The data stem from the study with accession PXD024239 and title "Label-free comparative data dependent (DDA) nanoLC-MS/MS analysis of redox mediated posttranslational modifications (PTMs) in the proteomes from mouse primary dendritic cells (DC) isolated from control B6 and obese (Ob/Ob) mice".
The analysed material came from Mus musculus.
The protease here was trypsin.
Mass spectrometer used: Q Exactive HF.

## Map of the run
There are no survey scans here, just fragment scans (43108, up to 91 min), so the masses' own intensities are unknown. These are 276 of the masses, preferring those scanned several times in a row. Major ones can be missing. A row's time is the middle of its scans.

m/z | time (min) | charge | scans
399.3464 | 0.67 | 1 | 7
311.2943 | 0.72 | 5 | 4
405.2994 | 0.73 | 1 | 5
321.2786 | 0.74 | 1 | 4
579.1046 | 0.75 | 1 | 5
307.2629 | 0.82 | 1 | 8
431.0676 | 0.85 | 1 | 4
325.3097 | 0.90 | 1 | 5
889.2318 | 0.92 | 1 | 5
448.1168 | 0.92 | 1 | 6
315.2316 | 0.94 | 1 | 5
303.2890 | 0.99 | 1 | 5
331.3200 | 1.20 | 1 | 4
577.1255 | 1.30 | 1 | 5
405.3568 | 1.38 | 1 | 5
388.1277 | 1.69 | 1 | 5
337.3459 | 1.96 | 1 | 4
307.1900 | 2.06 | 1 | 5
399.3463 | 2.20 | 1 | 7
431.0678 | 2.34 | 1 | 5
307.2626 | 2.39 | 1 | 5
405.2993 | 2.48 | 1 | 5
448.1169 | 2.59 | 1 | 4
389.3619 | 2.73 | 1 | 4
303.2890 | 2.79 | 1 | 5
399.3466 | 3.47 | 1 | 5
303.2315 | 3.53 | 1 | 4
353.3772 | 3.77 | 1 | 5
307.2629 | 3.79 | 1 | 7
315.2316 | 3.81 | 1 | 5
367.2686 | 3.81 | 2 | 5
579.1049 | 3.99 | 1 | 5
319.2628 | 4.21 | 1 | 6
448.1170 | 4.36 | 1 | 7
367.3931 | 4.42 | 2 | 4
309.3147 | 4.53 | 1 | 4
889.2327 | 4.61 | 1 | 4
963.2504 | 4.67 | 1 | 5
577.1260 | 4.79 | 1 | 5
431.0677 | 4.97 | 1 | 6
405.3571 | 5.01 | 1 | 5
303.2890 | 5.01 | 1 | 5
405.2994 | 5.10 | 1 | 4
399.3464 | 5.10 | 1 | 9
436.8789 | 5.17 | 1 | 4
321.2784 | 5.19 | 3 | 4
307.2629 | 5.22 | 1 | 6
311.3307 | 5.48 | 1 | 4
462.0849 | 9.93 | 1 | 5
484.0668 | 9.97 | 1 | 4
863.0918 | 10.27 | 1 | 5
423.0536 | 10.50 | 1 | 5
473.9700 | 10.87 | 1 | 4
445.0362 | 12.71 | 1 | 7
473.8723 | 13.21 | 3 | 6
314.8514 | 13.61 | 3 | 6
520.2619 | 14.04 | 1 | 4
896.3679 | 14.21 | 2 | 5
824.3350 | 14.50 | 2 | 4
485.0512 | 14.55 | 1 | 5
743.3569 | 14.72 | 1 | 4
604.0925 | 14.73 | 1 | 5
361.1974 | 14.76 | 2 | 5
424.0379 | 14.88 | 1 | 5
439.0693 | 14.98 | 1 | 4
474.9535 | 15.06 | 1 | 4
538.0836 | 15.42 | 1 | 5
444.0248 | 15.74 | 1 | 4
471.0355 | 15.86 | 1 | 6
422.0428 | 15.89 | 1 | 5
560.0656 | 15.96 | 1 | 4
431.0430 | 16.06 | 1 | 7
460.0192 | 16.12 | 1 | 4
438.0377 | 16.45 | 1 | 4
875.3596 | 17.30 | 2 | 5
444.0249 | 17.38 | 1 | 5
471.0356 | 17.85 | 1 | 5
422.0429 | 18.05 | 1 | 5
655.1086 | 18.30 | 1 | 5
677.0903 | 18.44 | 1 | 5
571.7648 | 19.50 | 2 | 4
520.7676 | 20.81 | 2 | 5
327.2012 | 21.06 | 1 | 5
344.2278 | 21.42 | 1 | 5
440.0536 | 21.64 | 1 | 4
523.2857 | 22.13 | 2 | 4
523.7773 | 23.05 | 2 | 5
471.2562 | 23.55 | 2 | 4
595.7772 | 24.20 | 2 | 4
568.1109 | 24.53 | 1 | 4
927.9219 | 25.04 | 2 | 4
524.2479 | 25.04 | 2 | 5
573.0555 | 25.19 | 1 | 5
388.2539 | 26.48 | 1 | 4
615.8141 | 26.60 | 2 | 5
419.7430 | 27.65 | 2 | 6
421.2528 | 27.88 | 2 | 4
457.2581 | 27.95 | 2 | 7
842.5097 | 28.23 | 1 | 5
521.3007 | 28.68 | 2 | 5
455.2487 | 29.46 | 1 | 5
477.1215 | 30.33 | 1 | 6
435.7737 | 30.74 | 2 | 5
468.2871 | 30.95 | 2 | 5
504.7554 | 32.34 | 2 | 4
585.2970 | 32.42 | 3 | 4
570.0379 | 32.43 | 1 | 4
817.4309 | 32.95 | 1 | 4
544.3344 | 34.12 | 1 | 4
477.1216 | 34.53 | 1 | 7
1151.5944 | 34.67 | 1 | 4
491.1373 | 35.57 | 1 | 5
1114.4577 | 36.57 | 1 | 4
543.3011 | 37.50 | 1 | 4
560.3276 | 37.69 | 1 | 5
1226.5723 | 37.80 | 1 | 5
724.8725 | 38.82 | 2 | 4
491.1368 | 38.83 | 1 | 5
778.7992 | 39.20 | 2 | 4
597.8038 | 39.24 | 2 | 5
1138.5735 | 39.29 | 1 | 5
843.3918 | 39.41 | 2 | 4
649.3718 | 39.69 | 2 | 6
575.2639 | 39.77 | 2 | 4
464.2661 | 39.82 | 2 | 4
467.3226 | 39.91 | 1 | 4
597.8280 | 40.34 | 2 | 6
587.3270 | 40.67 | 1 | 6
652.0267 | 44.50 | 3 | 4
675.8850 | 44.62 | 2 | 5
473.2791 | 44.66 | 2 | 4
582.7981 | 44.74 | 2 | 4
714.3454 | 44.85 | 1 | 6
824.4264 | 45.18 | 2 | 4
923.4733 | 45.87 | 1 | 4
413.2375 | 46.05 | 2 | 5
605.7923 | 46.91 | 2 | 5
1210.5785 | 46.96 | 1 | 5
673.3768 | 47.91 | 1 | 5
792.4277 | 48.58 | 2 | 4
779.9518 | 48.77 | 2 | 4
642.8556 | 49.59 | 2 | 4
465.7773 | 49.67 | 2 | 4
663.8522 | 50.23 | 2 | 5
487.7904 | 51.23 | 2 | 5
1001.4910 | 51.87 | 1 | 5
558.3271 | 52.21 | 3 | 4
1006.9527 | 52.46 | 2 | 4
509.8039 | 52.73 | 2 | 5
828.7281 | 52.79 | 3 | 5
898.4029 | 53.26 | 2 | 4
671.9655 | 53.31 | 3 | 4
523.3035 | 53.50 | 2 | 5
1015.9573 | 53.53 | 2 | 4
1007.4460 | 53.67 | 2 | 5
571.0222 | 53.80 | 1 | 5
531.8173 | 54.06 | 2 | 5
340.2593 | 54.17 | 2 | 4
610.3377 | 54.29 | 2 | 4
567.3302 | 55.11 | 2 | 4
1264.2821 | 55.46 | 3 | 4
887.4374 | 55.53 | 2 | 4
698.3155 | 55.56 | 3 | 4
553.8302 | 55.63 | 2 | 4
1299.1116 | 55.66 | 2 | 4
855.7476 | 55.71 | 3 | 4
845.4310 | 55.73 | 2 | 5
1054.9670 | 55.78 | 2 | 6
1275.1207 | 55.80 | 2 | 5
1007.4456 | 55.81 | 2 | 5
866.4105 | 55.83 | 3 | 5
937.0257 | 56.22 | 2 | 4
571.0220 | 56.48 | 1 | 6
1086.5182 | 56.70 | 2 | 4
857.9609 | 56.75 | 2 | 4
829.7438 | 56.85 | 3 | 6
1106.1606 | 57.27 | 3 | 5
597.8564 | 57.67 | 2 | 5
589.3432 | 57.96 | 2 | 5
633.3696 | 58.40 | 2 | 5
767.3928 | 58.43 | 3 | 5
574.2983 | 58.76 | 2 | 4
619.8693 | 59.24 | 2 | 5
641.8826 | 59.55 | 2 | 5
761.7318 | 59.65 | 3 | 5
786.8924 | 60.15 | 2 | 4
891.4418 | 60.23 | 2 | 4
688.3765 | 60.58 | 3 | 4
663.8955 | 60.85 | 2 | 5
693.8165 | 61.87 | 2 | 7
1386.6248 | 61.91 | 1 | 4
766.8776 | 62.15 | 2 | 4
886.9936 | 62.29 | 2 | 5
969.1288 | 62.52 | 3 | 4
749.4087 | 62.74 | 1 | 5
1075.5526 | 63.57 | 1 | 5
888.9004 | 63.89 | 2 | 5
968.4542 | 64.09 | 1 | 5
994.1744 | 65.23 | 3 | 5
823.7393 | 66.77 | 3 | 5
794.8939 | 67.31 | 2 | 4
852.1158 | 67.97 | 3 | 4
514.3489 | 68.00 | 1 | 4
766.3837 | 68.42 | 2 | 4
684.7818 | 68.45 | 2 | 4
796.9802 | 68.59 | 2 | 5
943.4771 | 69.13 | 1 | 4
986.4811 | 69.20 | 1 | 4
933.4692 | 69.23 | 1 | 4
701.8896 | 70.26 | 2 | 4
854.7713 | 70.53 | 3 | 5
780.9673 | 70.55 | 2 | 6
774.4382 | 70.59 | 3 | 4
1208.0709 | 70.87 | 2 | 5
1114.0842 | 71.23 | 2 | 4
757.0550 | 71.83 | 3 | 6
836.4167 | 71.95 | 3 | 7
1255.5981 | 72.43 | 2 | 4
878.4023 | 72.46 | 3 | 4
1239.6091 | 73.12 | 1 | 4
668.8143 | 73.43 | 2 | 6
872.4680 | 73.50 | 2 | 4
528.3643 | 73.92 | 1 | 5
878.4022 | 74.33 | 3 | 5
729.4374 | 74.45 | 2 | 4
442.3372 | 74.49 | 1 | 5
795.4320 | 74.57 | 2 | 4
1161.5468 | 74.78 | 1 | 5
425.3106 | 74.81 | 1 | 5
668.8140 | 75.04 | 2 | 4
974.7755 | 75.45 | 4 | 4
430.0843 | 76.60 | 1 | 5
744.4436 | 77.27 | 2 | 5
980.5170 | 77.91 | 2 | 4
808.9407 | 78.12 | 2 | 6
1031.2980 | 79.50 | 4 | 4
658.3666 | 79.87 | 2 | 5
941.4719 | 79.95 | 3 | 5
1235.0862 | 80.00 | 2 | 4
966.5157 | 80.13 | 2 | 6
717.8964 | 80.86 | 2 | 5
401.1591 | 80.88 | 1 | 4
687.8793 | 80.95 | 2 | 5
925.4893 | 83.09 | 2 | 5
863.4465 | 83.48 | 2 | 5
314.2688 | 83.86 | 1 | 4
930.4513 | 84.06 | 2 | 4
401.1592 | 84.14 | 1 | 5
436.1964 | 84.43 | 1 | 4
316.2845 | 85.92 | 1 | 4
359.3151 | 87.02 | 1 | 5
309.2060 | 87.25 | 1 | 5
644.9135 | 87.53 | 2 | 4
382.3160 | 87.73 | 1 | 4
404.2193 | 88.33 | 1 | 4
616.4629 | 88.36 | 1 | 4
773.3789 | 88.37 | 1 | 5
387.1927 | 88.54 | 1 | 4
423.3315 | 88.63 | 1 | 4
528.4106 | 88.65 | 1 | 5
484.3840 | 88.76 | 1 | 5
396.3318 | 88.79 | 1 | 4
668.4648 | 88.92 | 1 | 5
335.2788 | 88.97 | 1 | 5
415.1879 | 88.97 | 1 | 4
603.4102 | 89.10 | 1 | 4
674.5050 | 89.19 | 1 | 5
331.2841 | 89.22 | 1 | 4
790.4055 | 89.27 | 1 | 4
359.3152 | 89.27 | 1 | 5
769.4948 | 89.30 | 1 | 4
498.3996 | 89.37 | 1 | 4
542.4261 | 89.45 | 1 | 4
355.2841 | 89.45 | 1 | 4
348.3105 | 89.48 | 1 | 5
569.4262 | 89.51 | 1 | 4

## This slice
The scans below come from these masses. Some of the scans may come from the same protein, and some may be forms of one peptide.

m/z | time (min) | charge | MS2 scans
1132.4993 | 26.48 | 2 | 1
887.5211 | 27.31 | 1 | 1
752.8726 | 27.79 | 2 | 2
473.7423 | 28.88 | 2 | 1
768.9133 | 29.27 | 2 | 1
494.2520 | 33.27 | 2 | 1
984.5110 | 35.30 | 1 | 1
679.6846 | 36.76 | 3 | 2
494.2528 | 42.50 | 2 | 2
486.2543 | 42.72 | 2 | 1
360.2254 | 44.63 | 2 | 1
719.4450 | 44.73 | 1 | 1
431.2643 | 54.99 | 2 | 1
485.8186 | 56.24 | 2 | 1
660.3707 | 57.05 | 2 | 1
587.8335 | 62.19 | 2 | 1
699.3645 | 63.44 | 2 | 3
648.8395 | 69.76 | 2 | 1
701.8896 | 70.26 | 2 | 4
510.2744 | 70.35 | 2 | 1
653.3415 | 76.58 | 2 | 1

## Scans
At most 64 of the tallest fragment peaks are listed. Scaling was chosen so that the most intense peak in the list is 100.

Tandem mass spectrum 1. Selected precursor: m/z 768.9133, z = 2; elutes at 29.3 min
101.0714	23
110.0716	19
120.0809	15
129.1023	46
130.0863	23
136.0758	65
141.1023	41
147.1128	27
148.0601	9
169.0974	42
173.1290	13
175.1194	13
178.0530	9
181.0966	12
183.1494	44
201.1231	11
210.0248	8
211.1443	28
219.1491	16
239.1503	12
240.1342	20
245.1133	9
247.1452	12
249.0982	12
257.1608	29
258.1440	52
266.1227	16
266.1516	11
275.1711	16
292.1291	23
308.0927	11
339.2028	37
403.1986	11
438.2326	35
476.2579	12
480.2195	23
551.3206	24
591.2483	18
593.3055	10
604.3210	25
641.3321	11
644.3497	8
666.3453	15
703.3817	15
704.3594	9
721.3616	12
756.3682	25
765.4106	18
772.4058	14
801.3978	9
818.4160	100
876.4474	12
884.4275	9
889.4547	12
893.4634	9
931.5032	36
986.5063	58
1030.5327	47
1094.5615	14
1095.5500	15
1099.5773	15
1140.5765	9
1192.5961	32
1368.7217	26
Candidate: PAPLQHQVDIYQK
Confidence: very strong
Peak annotations: y_1 147.1128; y_2 275.1711; y_3 438.2326; y_4 551.3206; y_5 666.3453; y_6 765.4106; y_7 893.4634; y_8 1030.5327; y_11 1368.7217; b_2 169.0974; b_3 266.1516; b_6 644.3497; b_7 772.4058; b_9 986.5063; b_10 1099.5773; y_1-18 129.1023; y_1-17 130.0863; y_2-18 257.1608; y_2-17 258.1440; y_7-17 876.4474; y_9-18 1140.5765; a_2 141.1023; int PL-28 183.1494; int PL 211.1443; int QH 266.1227; int YQ 292.1291; int PLQ 339.2028; int PLQH 476.2579; int HQVD 480.2195; int PLQHQ 604.3210; imm Q 101.0714; imm H 110.0716; imm Y 136.0758

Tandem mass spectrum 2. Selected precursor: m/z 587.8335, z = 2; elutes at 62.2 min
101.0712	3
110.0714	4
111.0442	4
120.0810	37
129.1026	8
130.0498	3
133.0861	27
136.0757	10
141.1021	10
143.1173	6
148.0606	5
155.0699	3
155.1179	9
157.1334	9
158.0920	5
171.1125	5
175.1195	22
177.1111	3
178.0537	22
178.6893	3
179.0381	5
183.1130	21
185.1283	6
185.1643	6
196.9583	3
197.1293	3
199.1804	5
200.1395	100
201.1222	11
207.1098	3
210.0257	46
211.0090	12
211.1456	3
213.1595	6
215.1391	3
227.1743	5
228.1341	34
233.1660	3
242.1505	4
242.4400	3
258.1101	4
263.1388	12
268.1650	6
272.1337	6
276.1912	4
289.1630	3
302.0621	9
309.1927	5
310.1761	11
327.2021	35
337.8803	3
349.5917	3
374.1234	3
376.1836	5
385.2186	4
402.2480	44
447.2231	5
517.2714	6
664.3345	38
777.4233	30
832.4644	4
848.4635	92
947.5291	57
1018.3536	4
Candidate: NLVAIFDINR
Confidence: very strong
Peak annotations: y_1 175.1195; y_2 289.1630; y_3 402.2480; y_4 517.2714; y_5 664.3345; y_6 777.4233; y_7 848.4635; y_8 947.5291; b_2 228.1341; b_3 327.2021; y_1-17 158.0920; y_2-17 272.1337; y_3-17 385.2186; b_3-18 309.1927; b_3-17 310.1761; a_2 200.1395; int VA-28 143.1173; int AI-28 157.1334; int VA 171.1125; int AI 185.1283; int LV-28 185.1643; int LV 213.1595; int IFD 376.1836; int AIFD 447.2231; imm F 120.0810

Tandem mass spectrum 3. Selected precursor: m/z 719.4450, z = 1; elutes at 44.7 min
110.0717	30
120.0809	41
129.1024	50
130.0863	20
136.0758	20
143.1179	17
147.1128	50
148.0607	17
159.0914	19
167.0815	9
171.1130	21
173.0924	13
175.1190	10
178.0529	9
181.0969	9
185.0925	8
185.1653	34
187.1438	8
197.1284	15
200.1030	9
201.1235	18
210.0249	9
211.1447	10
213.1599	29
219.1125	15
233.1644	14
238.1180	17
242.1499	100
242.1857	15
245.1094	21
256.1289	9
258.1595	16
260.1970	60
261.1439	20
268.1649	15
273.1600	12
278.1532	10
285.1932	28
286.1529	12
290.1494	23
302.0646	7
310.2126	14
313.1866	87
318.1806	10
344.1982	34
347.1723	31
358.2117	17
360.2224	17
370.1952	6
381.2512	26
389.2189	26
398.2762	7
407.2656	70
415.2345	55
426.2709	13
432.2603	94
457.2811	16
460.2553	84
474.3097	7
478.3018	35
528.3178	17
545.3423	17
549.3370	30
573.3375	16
Candidate: GLAAFLK
Confidence: very strong
Peak annotations: y_1 147.1128; y_2 260.1970; y_3 407.2656; y_4 478.3018; y_5 549.3370; b_2 171.1130; b_3 242.1499; b_4 313.1866; b_5 460.2553; b_6 573.3375; y_1-18 129.1024; y_2-18 242.1857; a_2 143.1179; a_4 285.1932; a_5 432.2603; a_6 545.3423; int AAF 290.1494; imm F 120.0809

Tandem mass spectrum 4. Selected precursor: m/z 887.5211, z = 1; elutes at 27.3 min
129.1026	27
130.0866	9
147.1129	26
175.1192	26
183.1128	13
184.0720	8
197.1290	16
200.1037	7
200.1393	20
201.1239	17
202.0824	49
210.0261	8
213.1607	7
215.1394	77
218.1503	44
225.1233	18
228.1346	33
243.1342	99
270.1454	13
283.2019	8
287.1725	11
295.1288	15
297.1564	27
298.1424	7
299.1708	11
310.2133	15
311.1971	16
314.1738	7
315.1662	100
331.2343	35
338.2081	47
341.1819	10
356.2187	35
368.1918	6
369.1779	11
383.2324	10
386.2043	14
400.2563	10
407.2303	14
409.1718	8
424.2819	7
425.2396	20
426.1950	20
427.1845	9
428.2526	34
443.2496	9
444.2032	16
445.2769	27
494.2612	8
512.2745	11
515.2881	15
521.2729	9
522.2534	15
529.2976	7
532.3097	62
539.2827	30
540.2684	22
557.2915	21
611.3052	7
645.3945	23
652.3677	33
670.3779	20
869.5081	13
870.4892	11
Candidate: EIISNLAK
Confidence: very strong
Peak annotations: y_1 147.1129; y_2 218.1503; y_3 331.2343; y_4 445.2769; y_5 532.3097; y_6 645.3945; b_2 243.1342; b_3 356.2187; b_4 443.2496; b_5 557.2915; b_6 670.3779; y_1-18 129.1026; y_2-18 200.1393; y_4-17 428.2526; y_5-17 515.2881; b_4-18 425.2396; b_5-18 539.2827; b_5-17 540.2684; b_6-18 652.3677; a_2 215.1394; a_5 529.2976; precursor-18 869.5081; precursor-17 870.4892; int IS-18 183.1128; int SN-18 184.0720; int IS 201.1239; int SN 202.0824; int NL 228.1346; int ISN-18 297.1564; int NLA 299.1708; int ISN 315.1662; int SNLA 386.2043

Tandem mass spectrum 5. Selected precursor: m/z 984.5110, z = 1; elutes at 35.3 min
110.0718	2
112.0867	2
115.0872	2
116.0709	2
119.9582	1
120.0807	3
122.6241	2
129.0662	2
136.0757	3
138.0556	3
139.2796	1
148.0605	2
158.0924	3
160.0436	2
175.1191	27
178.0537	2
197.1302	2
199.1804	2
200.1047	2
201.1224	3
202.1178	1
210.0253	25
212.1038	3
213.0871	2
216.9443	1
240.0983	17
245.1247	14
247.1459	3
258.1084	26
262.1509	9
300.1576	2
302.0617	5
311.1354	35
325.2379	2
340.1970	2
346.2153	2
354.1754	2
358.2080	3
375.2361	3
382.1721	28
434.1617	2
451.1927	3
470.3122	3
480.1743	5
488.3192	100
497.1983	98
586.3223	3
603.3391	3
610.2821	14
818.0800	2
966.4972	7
Candidate: [-17.0265]-QQAADLISR
Confidence: very strong
Peak annotations: y_1 175.1191; y_2 262.1509; y_3 375.2361; y_4 488.3192; b_2 240.0983; b_3 311.1354; b_4 382.1721; b_5 497.1983; b_6 610.2821; y_4-18 470.3122; y_5-17 586.3223; b_5-17 480.1743; a_2 212.1038; a_4 354.1754; precursor-18 966.4972; int QA 200.1047; int IS 201.1224; int AAD 258.1084; int ADL 300.1576; imm R-17 112.0867

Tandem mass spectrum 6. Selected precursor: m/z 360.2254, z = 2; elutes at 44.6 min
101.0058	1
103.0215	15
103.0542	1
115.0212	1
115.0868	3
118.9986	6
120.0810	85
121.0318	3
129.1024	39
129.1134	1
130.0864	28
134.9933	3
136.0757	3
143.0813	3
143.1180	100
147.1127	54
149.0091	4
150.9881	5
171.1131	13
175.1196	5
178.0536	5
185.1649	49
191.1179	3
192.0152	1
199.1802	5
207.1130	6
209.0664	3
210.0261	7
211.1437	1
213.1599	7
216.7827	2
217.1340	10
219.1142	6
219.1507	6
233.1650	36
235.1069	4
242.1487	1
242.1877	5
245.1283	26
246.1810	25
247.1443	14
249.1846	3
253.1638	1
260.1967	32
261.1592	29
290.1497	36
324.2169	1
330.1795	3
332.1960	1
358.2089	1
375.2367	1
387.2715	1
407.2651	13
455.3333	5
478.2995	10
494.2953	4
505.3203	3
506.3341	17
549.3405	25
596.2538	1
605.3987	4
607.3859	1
Same neutral mass as scan 3, at another charge and at about the same time. Shared peaks include scan 3's b_2, b_3, y_1, y_2, y_3, y_4 and y_5.
Candidate: GLAAFLK
Confidence: very strong
Peak annotations: y_1 147.1127; y_2 260.1967; y_3 407.2651; y_4 478.2995; y_5 549.3405; b_2 171.1131; b_3 242.1487; y_1-18 129.1024; y_1-17 130.0864; y_2-18 242.1877; a_2 143.1180; int AA-28 115.0868; int AA 143.0813; int AF-28 191.1179; int AF 219.1142; int FL-28 233.1650; int FL 261.1592; int AAF 290.1497; int AFL 332.1960; imm F 120.0810

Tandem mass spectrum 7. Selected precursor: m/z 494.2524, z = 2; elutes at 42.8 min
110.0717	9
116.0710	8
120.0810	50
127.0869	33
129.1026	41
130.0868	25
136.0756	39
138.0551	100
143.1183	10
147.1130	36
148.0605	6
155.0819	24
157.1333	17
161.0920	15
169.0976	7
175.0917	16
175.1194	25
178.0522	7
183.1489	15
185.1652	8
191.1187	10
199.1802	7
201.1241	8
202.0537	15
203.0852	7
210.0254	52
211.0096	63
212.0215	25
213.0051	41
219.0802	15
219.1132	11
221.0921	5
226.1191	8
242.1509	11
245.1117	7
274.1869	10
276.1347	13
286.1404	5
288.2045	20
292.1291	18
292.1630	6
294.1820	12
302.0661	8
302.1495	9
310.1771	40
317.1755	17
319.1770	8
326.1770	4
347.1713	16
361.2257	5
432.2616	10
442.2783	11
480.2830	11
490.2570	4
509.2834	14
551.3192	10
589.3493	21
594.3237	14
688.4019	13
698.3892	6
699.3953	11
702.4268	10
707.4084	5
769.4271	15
Candidate: AM[+15.9949]AFAGIYK
Confidence: very strong
Peak annotations: y_1 147.1130; y_2 310.1771; y_4 480.2830; y_5 551.3192; y_6 698.3892; y_7 769.4271; b_2 219.0802; y_1-18 129.1026; y_1-17 130.0868; b_2-64 155.0819; b_3-64 226.1191; int AGI 242.1509; int FAG 276.1347; int AFAG 347.1713; imm F 120.0810; imm Y 136.0756

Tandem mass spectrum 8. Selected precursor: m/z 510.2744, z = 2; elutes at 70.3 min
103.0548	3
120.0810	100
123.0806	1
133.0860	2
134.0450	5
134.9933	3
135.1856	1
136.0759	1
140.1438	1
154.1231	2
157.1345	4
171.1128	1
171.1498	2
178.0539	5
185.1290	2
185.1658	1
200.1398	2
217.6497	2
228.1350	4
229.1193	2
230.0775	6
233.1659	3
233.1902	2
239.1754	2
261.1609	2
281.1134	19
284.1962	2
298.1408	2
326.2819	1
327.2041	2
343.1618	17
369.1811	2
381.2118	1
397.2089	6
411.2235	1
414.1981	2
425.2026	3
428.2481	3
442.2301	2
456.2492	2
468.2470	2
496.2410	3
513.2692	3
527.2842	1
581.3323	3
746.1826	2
Candidate: LDNLVAIFD
Confidence: strong
Peak annotations: y_1 134.0450; y_2 281.1134; b_2 229.1193; b_3 343.1618; b_4 456.2492; a_4 428.2481; int AI-28 157.1345; int VA 171.1128; int AI 185.1290; int NL-28 200.1398; int NL 228.1350; int DN 230.0775; int IF-28 233.1659; int IF 261.1609; int LVA 284.1962; int NLV 327.2041; int DNLV 442.2301; imm F 120.0810

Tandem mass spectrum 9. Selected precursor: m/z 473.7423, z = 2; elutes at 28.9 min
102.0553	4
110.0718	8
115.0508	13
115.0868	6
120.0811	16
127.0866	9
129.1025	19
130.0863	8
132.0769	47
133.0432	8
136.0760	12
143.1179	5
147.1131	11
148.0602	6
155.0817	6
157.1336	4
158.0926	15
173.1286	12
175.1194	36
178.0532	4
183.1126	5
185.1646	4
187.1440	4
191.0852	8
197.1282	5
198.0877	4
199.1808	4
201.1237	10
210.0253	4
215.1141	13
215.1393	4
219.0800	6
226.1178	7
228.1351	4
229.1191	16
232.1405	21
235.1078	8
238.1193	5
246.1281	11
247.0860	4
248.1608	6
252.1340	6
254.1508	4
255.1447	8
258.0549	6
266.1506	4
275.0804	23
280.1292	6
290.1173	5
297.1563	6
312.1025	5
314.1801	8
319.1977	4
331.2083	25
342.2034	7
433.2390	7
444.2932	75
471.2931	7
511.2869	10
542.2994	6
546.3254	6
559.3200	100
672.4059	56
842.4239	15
Candidate: NC[+57.0215]IDLVGR
Confidence: very strong
Peak annotations: y_1 175.1194; y_2 232.1405; y_3 331.2083; y_4 444.2932; y_5 559.3200; y_6 672.4059; b_2 275.0804; y_1-17 158.0926; y_2-17 215.1141; y_3-17 314.1801; y_5-17 542.2994; b_2-17 258.0549; a_2 247.0860; int ID-28 201.1237; int ID 229.1191; int IDL 342.2034; imm C(cam) 133.0432

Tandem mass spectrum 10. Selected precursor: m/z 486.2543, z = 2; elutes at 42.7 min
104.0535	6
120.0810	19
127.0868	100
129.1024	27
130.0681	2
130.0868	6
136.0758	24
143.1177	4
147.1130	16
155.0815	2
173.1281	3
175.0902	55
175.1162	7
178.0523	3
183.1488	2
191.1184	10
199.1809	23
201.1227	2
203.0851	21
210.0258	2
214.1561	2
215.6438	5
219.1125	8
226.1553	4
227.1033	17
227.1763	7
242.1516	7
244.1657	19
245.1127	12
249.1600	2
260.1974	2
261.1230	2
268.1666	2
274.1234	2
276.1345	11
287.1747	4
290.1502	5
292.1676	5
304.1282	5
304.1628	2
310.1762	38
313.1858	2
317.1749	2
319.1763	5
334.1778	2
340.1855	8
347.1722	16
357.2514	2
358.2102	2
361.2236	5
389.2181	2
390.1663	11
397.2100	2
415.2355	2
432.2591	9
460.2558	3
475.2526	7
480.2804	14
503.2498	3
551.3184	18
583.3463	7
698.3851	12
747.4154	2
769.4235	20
Relative to scan 7, the neutral mass is about 16.00 Da lighter. The peaks in common include scan 7's y_1, y_2, y_4, y_5, y_6 and y_7. Shifted by that mass: scan 7's b_2 to 203.0851.
Candidate: AMAFAGIYK
Confidence: very strong
Peak annotations: y_1 147.1130; y_2 310.1762; y_4 480.2804; y_5 551.3184; y_6 698.3851; y_7 769.4235; b_2 203.0851; b_3 274.1234; y_1-18 129.1024; y_1-17 130.0868; y_2-18 292.1676; a_2 175.0902; int AGI 242.1516; int FAG 276.1345; int AFA 290.1502; int GIY 334.1778; int AFAG 347.1722; int FAGI 389.2181; imm M 104.0535; imm F 120.0810; imm Y 136.0758

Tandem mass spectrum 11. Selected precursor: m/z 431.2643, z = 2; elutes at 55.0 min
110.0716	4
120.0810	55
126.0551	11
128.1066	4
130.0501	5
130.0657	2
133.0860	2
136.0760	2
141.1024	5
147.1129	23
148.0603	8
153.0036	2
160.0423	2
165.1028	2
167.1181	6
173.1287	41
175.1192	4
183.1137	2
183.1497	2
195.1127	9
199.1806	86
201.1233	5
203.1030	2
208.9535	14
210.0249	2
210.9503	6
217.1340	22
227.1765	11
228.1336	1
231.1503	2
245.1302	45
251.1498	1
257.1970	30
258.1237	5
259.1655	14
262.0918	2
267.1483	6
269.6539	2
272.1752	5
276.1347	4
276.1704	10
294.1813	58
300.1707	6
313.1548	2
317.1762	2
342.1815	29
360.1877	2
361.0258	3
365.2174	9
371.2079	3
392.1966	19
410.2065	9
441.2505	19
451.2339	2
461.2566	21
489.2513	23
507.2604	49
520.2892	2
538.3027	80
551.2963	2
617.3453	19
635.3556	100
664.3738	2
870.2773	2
Candidate: ILPPFFK
Confidence: very strong
Peak annotations: y_1 147.1129; y_2 294.1813; y_3 441.2505; y_4 538.3027; y_4^2 269.6539; y_5 635.3556; b_2 227.1765; y_2-18 276.1704; y_4-18 520.2892; a_2 199.1806; int PP-28 167.1181; int PP 195.1127; int PF-28 217.1340; int PF 245.1302; int PPF 342.1815; int PFF 392.1966; int PPFF 489.2513; imm F 120.0810

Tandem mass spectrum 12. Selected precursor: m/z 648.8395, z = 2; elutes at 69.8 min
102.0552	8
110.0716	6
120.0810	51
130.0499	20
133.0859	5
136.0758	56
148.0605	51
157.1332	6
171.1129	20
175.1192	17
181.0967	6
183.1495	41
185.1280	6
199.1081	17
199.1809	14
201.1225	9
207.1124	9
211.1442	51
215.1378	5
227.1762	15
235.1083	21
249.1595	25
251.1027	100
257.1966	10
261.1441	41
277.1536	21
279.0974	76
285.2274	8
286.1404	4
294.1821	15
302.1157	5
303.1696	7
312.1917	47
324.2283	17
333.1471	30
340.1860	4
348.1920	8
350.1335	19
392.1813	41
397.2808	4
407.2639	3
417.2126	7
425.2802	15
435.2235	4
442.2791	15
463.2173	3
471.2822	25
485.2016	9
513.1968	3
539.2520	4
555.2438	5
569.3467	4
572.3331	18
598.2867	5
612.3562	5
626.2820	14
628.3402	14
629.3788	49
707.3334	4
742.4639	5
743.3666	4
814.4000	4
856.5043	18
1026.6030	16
Candidate: DYIYAVTPLLE
Confidence: very strong
Peak annotations: y_1 148.0605; y_2 261.1441; y_4 471.2822; y_5 572.3331; b_2 279.0974; b_3 392.1813; b_4 555.2438; b_5 626.2820; y_1-18 130.0499; b_6-18 707.3334; a_2 251.1027; a_5 598.2867; int TPL-18 294.1821; int TPL 312.1917; int PLL 324.2283; int IYA 348.1920; int YAVT 435.2235; imm E 102.0552; imm Y 136.0758

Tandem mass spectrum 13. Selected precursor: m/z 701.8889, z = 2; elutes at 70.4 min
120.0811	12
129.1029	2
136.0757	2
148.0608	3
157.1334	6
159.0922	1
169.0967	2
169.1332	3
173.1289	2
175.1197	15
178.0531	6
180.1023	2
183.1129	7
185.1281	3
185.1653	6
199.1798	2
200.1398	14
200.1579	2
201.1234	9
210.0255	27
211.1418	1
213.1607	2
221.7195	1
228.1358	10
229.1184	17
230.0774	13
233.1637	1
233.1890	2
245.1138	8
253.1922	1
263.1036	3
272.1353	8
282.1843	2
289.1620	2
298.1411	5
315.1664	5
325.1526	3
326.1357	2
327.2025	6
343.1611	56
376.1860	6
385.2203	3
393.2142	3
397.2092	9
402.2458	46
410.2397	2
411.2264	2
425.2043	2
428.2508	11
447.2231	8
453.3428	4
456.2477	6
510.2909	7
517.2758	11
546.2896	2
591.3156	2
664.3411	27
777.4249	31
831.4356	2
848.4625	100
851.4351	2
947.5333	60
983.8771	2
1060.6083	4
Compared with scan 2, this peptide measures about 228.11 Da heavier. The peaks in common include that scan's y_1, y_2, y_3, y_4, y_5, y_6, y_7 and y_8. Shifted by that mass: scan 2's b_2 to 456.2477 (b_4 here).
Candidate: LDNLVAIFDINR
Confidence: very strong
Peak annotations: y_1 175.1197; y_2 289.1620; y_3 402.2458; y_4 517.2758; y_5 664.3411; y_6 777.4249; y_7 848.4625; y_8 947.5333; y_9 1060.6083; b_2 229.1184; b_3 343.1611; b_4 456.2477; y_2-17 272.1353; y_3-17 385.2203; y_7-17 831.4356; b_3-18 325.1526; b_3-17 326.1357; a_2 201.1234; a_3 315.1664; a_4 428.2508; int AI-28 157.1334; int AI 185.1281; int LV-28 185.1653; int NL-28 200.1398; int LV 213.1607; int NL 228.1358; int DN 230.0774; int FD 263.1036; int NLV 327.2025; int IFD 376.1860; int AIFD 447.2231; imm F 120.0811

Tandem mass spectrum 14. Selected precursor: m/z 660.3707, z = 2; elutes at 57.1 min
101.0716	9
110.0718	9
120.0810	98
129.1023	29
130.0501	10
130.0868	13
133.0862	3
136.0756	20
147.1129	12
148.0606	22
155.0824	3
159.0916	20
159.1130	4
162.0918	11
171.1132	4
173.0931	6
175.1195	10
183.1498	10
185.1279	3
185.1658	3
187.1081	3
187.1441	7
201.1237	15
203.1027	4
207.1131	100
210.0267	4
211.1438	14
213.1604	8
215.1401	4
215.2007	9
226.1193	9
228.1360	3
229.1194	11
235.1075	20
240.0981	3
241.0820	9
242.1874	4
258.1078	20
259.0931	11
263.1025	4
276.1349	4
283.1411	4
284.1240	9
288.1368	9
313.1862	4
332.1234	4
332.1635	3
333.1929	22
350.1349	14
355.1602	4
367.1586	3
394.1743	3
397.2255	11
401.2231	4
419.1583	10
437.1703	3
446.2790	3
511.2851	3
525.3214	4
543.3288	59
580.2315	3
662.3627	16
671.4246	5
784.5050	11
Candidate: SFDSVLKPLWK
Confidence: very strong
Peak annotations: y_1 147.1129; y_2 333.1929; y_3 446.2790; y_4 543.3288; y_5 671.4246; y_6 784.5050; b_2 235.1075; b_3 350.1349; b_4 437.1703; y_1-18 129.1023; y_1-17 130.0868; y_4-18 525.3214; b_3-18 332.1234; b_4-18 419.1583; a_2 207.1131; int SV-28 159.1130; int PL-28 183.1498; int VL-28 185.1658; int SV 187.1081; int PL 211.1438; int VL 213.1604; int LK 242.1874; int FD 263.1025; int PLW 397.2255; imm F 120.0810; imm W 159.0916

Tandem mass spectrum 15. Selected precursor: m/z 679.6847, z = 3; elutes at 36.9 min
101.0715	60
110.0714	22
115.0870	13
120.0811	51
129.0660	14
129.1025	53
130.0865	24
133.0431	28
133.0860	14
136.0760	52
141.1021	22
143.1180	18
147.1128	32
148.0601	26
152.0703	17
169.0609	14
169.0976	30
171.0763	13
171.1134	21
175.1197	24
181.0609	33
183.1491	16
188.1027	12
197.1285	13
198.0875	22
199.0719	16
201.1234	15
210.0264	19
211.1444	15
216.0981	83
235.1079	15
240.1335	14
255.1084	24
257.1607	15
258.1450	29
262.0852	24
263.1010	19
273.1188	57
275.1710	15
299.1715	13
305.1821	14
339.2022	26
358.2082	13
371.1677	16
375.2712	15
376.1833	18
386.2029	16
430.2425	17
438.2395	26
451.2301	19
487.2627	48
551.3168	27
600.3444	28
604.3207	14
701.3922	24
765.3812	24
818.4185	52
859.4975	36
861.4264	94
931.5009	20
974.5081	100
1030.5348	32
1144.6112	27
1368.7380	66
Against scan 1, the neutral mass is about 500.22 Da heavier. The peaks in common include scan 1's y_1, y_2, y_3, y_4, y_8 and y_11.
Candidate: LGQSDPAPLQHQVDIYQK
Confidence: very strong
Peak annotations: y_1 147.1128; y_2 275.1710; y_3 438.2395; y_4 551.3168; y_8 1030.5348; y_11 1368.7380; b_2 171.1134; b_3 299.1715; b_4 386.2029; y_1-18 129.1025; y_1-17 130.0865; y_2-18 257.1607; y_2-17 258.1450; y_15-17^2 861.4264; a_2 143.1180; a_4 358.2082; int PLQ 339.2022; int PLQHQ 604.3207; imm Q 101.0715; imm H 110.0714; imm Y 136.0760
Apparently also in the isolation window: NTGIIC[+57.0215]TIGPASR (2+), giving y_1 175.1197; b_2 216.0981; b_3 273.1188; y_4 430.2425; y_5 487.2627; y_6 600.3444; y_7 701.3922; y_9 974.5081; y_11 1144.6112

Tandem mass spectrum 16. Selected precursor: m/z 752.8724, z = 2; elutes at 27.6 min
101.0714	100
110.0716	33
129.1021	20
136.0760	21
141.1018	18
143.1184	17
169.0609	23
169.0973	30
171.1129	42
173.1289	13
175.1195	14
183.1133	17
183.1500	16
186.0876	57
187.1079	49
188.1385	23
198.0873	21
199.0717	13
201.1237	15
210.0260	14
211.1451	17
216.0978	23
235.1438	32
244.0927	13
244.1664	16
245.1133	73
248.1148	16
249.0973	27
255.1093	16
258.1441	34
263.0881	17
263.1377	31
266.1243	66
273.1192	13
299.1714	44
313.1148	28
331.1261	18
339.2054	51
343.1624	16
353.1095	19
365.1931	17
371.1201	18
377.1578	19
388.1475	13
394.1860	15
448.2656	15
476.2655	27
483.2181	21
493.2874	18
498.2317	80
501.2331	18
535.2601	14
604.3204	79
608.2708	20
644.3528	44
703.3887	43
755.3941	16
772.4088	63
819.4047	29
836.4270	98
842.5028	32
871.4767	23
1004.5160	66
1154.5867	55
Compared with scan 15, this peptide measures about 532.30 Da lighter. Recurring here: scan 15's b_2 and b_3. Shifted by that mass: that scan's y_8 to 498.2317 (y_4 here), y_11 to 836.4270 (y_7 here).
Candidate: LGQSDPAPLQHQVD
Confidence: moderate
Peak annotations: y_4 498.2317; y_7 836.4270; y_9 1004.5160; b_2 171.1129; b_3 299.1714; b_5 501.2331; y_3-18 343.1624; y_7-17 819.4047; b_5-18 483.2181; a_2 143.1184; int GQS-18 255.1093; int GQS 273.1192; int QSD-18 313.1148; int QSD 331.1261; int PLQ 339.2054; int HQV 365.1931; int GQSD 388.1475; int QHQ 394.1860; int PLQH 476.2655; int PLQHQ 604.3204; int PAPLQH 644.3528; int PLQHQV 703.3887; imm Q 101.0714; imm H 110.0716

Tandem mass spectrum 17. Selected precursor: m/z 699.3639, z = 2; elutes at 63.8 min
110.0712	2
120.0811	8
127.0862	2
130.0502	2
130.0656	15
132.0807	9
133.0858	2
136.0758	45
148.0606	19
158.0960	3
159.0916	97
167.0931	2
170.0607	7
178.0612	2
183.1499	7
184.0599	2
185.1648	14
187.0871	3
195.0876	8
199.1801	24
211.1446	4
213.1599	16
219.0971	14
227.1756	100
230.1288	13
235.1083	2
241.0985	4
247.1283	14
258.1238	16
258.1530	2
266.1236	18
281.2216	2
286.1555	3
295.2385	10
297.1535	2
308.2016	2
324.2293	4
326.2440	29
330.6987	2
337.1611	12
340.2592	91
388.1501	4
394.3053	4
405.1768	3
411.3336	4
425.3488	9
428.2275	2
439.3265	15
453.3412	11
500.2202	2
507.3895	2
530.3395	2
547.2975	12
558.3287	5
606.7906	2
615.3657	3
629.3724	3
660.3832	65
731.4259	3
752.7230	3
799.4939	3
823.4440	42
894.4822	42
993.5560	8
Candidate: GHAAPILYAVWAE
Confidence: very strong
Peak annotations: y_1 148.0606; y_2 219.0971; y_3 405.1768; b_2 195.0876; b_3 266.1236; b_4 337.1611; b_6 547.2975; b_7 660.3832; b_7^2 330.6987; b_8 823.4440; b_9 894.4822; b_10 993.5560; y_1-18 130.0502; a_2 167.0931; int PI-28 183.1499; int IL-28 199.1801; int PI 211.1446; int IL 227.1756; int WA-28 230.1288; int YA 235.1083; int WA 258.1238; int VW 286.1555; int PIL 324.2293; int AVWA 428.2275; int PILYA 558.3287; imm H 110.0712; imm Y 136.0758; imm W 159.0916

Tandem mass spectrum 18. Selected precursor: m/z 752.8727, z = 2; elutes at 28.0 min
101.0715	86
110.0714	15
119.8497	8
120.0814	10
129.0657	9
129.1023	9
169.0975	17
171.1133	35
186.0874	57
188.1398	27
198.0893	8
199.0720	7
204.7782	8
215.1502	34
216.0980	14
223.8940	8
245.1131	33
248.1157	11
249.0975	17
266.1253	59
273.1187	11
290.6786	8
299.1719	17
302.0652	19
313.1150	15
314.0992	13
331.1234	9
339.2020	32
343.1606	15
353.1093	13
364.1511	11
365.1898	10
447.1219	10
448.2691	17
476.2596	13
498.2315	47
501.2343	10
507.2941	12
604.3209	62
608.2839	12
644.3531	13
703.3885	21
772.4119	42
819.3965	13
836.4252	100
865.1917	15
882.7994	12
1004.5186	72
Compared with scan 15, this peptide measures about 532.30 Da lighter. Shared peaks include that scan's b_2 and b_3. Shifted by that mass: scan 15's y_8 to 498.2315 (y_4 here), y_11 to 836.4252 (y_7 here).
Candidate: LGQSDPAPLQHQVD
Confidence: strong
Peak annotations: y_4 498.2315; y_7 836.4252; y_9 1004.5186; b_2 171.1133; b_3 299.1719; b_5 501.2343; y_3-18 343.1606; y_5-18 608.2839; y_7-17 819.3965; int GQS 273.1187; int QSD-18 313.1150; int QSD 331.1234; int PLQ 339.2020; int PLQH 476.2596; int PAPLQ 507.2941; int PLQHQ 604.3209; int PAPLQH 644.3531; int PLQHQV 703.3885; imm Q 101.0715; imm H 110.0714

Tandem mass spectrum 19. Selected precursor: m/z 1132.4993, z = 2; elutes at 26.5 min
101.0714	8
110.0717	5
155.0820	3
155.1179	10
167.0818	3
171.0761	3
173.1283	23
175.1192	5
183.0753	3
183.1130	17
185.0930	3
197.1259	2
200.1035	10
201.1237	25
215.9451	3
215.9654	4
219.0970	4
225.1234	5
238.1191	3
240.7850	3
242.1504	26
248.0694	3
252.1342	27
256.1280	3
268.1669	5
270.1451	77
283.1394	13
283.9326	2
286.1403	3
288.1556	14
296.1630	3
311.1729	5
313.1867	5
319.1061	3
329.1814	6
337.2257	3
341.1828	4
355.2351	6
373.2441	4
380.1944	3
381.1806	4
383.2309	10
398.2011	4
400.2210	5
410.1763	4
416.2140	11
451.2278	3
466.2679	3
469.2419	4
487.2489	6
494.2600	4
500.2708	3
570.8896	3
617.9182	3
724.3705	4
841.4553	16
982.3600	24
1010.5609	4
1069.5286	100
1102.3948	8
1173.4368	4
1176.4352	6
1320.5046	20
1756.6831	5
Candidate: ISSIQATTAAGSGHPTSC[+57.0215]C[+57.0215]SAAE
Confidence: strong
Peak annotations: y_2 219.0970; y_9 982.3600; y_11 1176.4352; y_13 1320.5046; b_2 201.1237; b_3 288.1556; b_2-18 183.1130; b_3-18 270.1451; b_4-18 383.2309; a_2 173.1283; int AAG 200.1035; int PTS 286.1403; int SIQ-18 311.1729; int IQA 313.1867; int C[+57.0215]SA 319.1061; int SIQ 329.1814; int SIQA 400.2210; int SSIQ 416.2140; imm Q 101.0714; imm H 110.0717

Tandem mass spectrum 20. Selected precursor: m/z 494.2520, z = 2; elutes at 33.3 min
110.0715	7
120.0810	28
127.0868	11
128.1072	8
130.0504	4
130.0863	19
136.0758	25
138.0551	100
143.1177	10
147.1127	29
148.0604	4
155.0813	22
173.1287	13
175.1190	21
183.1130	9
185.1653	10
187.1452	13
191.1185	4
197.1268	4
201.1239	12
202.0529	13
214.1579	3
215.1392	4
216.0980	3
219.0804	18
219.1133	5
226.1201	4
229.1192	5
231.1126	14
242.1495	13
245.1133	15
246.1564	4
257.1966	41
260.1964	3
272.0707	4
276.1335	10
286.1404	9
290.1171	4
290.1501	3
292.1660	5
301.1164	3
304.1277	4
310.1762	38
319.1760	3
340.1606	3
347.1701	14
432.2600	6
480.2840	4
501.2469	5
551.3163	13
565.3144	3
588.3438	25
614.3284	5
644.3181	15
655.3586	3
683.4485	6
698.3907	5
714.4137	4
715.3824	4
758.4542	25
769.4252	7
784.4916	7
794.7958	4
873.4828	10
Same precursor as scan 7, but 10 min earlier. Shared peaks include that scan's b_2, y_1, y_2, y_4, y_5, y_6 and y_7.
Candidate: AM[+15.9949]AFAGIYK
Confidence: very strong
Peak annotations: y_1 147.1127; y_2 310.1762; y_4 480.2840; y_5 551.3163; y_6 698.3907; y_7 769.4252; b_2 219.0804; b_3 290.1171; y_1-17 130.0863; y_2-18 292.1660; b_2-64 155.0813; b_3-64 226.1201; b_6-64 501.2469; b_7-64 614.3284; int AGI 242.1495; int FAG 276.1335; int AFA 290.1501; int AFAG 347.1701; imm F 120.0810; imm Y 136.0758

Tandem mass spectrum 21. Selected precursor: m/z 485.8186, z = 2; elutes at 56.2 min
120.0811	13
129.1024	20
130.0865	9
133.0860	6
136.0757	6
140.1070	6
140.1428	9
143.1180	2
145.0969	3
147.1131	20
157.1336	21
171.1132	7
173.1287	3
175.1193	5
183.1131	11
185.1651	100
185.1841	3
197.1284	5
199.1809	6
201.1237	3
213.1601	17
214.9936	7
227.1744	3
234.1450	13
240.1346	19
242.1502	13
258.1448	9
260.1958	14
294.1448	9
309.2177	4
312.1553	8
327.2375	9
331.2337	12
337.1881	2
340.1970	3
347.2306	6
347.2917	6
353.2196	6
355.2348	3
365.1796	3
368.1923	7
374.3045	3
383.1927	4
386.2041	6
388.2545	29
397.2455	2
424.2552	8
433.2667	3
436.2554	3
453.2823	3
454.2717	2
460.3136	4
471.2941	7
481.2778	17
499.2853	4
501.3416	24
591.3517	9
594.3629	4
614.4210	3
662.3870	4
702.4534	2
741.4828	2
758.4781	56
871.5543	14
Candidate: VLGSILGALK
Confidence: very strong
Peak annotations: y_1 147.1131; y_2 260.1958; y_3 331.2337; y_4 388.2545; y_5 501.3416; y_6 614.4210; y_8 758.4781; y_9 871.5543; b_2 213.1601; y_1-18 129.1024; y_1-17 130.0865; a_2 185.1651; int LG-28 143.1180; int LG 171.1132; int SI-28 173.1287; int SI-18 183.1131; int IL-28 199.1809; int SI 201.1237; int IL 227.1744; int LGS-18 240.1346; int LGA 242.1502; int LGS 258.1448; int ILGA 355.2348

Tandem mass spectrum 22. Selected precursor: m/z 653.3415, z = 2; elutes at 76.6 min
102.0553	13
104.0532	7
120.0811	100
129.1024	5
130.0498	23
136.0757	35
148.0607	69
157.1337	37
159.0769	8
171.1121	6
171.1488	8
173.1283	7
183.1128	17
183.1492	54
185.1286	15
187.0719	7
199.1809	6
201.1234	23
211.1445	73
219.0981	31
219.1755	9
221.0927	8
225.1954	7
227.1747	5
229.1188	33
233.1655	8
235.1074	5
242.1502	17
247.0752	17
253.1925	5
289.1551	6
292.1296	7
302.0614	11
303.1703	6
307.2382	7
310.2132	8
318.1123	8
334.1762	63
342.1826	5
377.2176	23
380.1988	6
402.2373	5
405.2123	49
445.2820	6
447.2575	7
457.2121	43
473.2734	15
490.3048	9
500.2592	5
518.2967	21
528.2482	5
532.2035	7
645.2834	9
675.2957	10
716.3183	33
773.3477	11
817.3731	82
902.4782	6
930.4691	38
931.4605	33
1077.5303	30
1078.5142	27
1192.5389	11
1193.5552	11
Candidate: AIGYLIPLMDAE
Confidence: very strong
Peak annotations: y_1 148.0607; y_2 219.0981; y_6 675.2957; b_2 185.1286; b_3 242.1502; b_4 405.2123; b_5 518.2967; y_1-18 130.0498; a_2 157.1337; a_4 377.2176; a_5 490.3048; int MDA 318.1123; int IGY 334.1762; int PLM 342.1826; int IGYL 447.2575; int PLMD 457.2121; int PLMDA 528.2482; imm E 102.0553; imm M 104.0532; imm Y 136.0757

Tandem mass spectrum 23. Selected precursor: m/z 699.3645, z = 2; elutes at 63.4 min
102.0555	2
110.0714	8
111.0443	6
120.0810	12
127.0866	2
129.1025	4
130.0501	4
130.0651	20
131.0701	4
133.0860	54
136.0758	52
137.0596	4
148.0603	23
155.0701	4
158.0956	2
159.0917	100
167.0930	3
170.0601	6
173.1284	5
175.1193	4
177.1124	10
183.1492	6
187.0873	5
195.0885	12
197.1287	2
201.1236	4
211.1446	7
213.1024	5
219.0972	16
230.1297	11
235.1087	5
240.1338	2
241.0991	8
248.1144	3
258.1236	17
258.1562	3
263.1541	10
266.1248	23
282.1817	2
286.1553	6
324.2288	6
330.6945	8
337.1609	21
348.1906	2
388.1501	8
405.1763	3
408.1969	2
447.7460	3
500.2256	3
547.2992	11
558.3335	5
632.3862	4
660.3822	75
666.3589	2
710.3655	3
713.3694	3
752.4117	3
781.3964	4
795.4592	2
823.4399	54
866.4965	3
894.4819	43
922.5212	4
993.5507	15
The same precursor as scan 17 and at about the same time. Recurring here: that scan's b_7, b_7^2, b_8, b_9, b_10, y_1, y_2 and y_3.
Candidate: GHAAPILYAVWAE
Confidence: very strong
Peak annotations: y_1 148.0603; y_2 219.0972; y_3 405.1763; b_2 195.0885; b_3 266.1248; b_4 337.1609; b_6 547.2992; b_7 660.3822; b_7^2 330.6945; b_8 823.4399; b_9 894.4819; b_9^2 447.7460; b_10 993.5507; y_1-18 130.0501; b_3-18 248.1144; a_2 167.0930; a_7 632.3862; int PI-28 183.1492; int PI 211.1446; int WA-28 230.1297; int YA 235.1087; int AAP 240.1338; int WA 258.1236; int API 282.1817; int VW 286.1553; int PIL 324.2288; int LYA 348.1906; imm E 102.0555; imm H 110.0714; imm Y 136.0758; imm W 159.0917

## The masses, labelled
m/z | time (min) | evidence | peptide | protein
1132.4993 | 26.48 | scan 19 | ISSIQATTAAGSGHPTSC[+57.0215]C[+57.0215]SAAE | Tkt
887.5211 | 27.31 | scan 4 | EIISNLAK | Sf3b1
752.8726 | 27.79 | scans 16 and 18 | LGQSDPAPLQHQVD | Tkt
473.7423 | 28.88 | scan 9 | NC[+57.0215]IDLVGR | Sf3b1
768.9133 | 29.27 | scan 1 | PAPLQHQVDIYQK | Tkt
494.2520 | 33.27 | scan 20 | AM[+15.9949]AFAGIYK | Tkt
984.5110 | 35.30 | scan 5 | [-17.0265]-QQAADLISR | Sf3b1
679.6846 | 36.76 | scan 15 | LGQSDPAPLQHQVDIYQK | Tkt
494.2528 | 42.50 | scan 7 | AM[+15.9949]AFAGIYK | Tkt
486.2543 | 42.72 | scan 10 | AMAFAGIYK | Tkt
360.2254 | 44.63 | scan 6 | GLAAFLK | Sf3b1
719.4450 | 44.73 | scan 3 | GLAAFLK | Sf3b1
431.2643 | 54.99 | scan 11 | ILPPFFK | Sf3b1
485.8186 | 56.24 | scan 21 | VLGSILGALK | Sf3b1
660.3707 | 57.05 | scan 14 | SFDSVLKPLWK | Sf3b1
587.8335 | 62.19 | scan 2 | NLVAIFDINR | Tkt
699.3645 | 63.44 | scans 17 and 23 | GHAAPILYAVWAE | Tkt
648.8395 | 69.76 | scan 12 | DYIYAVTPLLE | Sf3b1
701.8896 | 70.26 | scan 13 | LDNLVAIFDINR | Tkt
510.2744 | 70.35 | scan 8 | LDNLVAIFD | Tkt (or a close relative)
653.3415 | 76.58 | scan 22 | AIGYLIPLMDAE | Sf3b1

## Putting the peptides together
- Scans 1, 2, 7, 8, 10, 13, 15, 17, 18, 19, 20 and 23: 9 peptides of Transketolase (Tkt, P40142). These scans cover residues 24-46, 76-88 and 166-204 of its 623 residues. 1 of the peptides could also come from a close relative. Scan 16 may belong here too.
- Scans 3, 4, 5, 6, 9, 11, 12, 14, 21 and 22: 9 peptides of Splicing factor 3B subunit 1 (Sf3b1, Q99NB9). These scans cover residues 595-602, 723-733, 742-760, 810-816, 949-957, 989-998, 1034-1041 and 1164-1174 of its 1304 residues.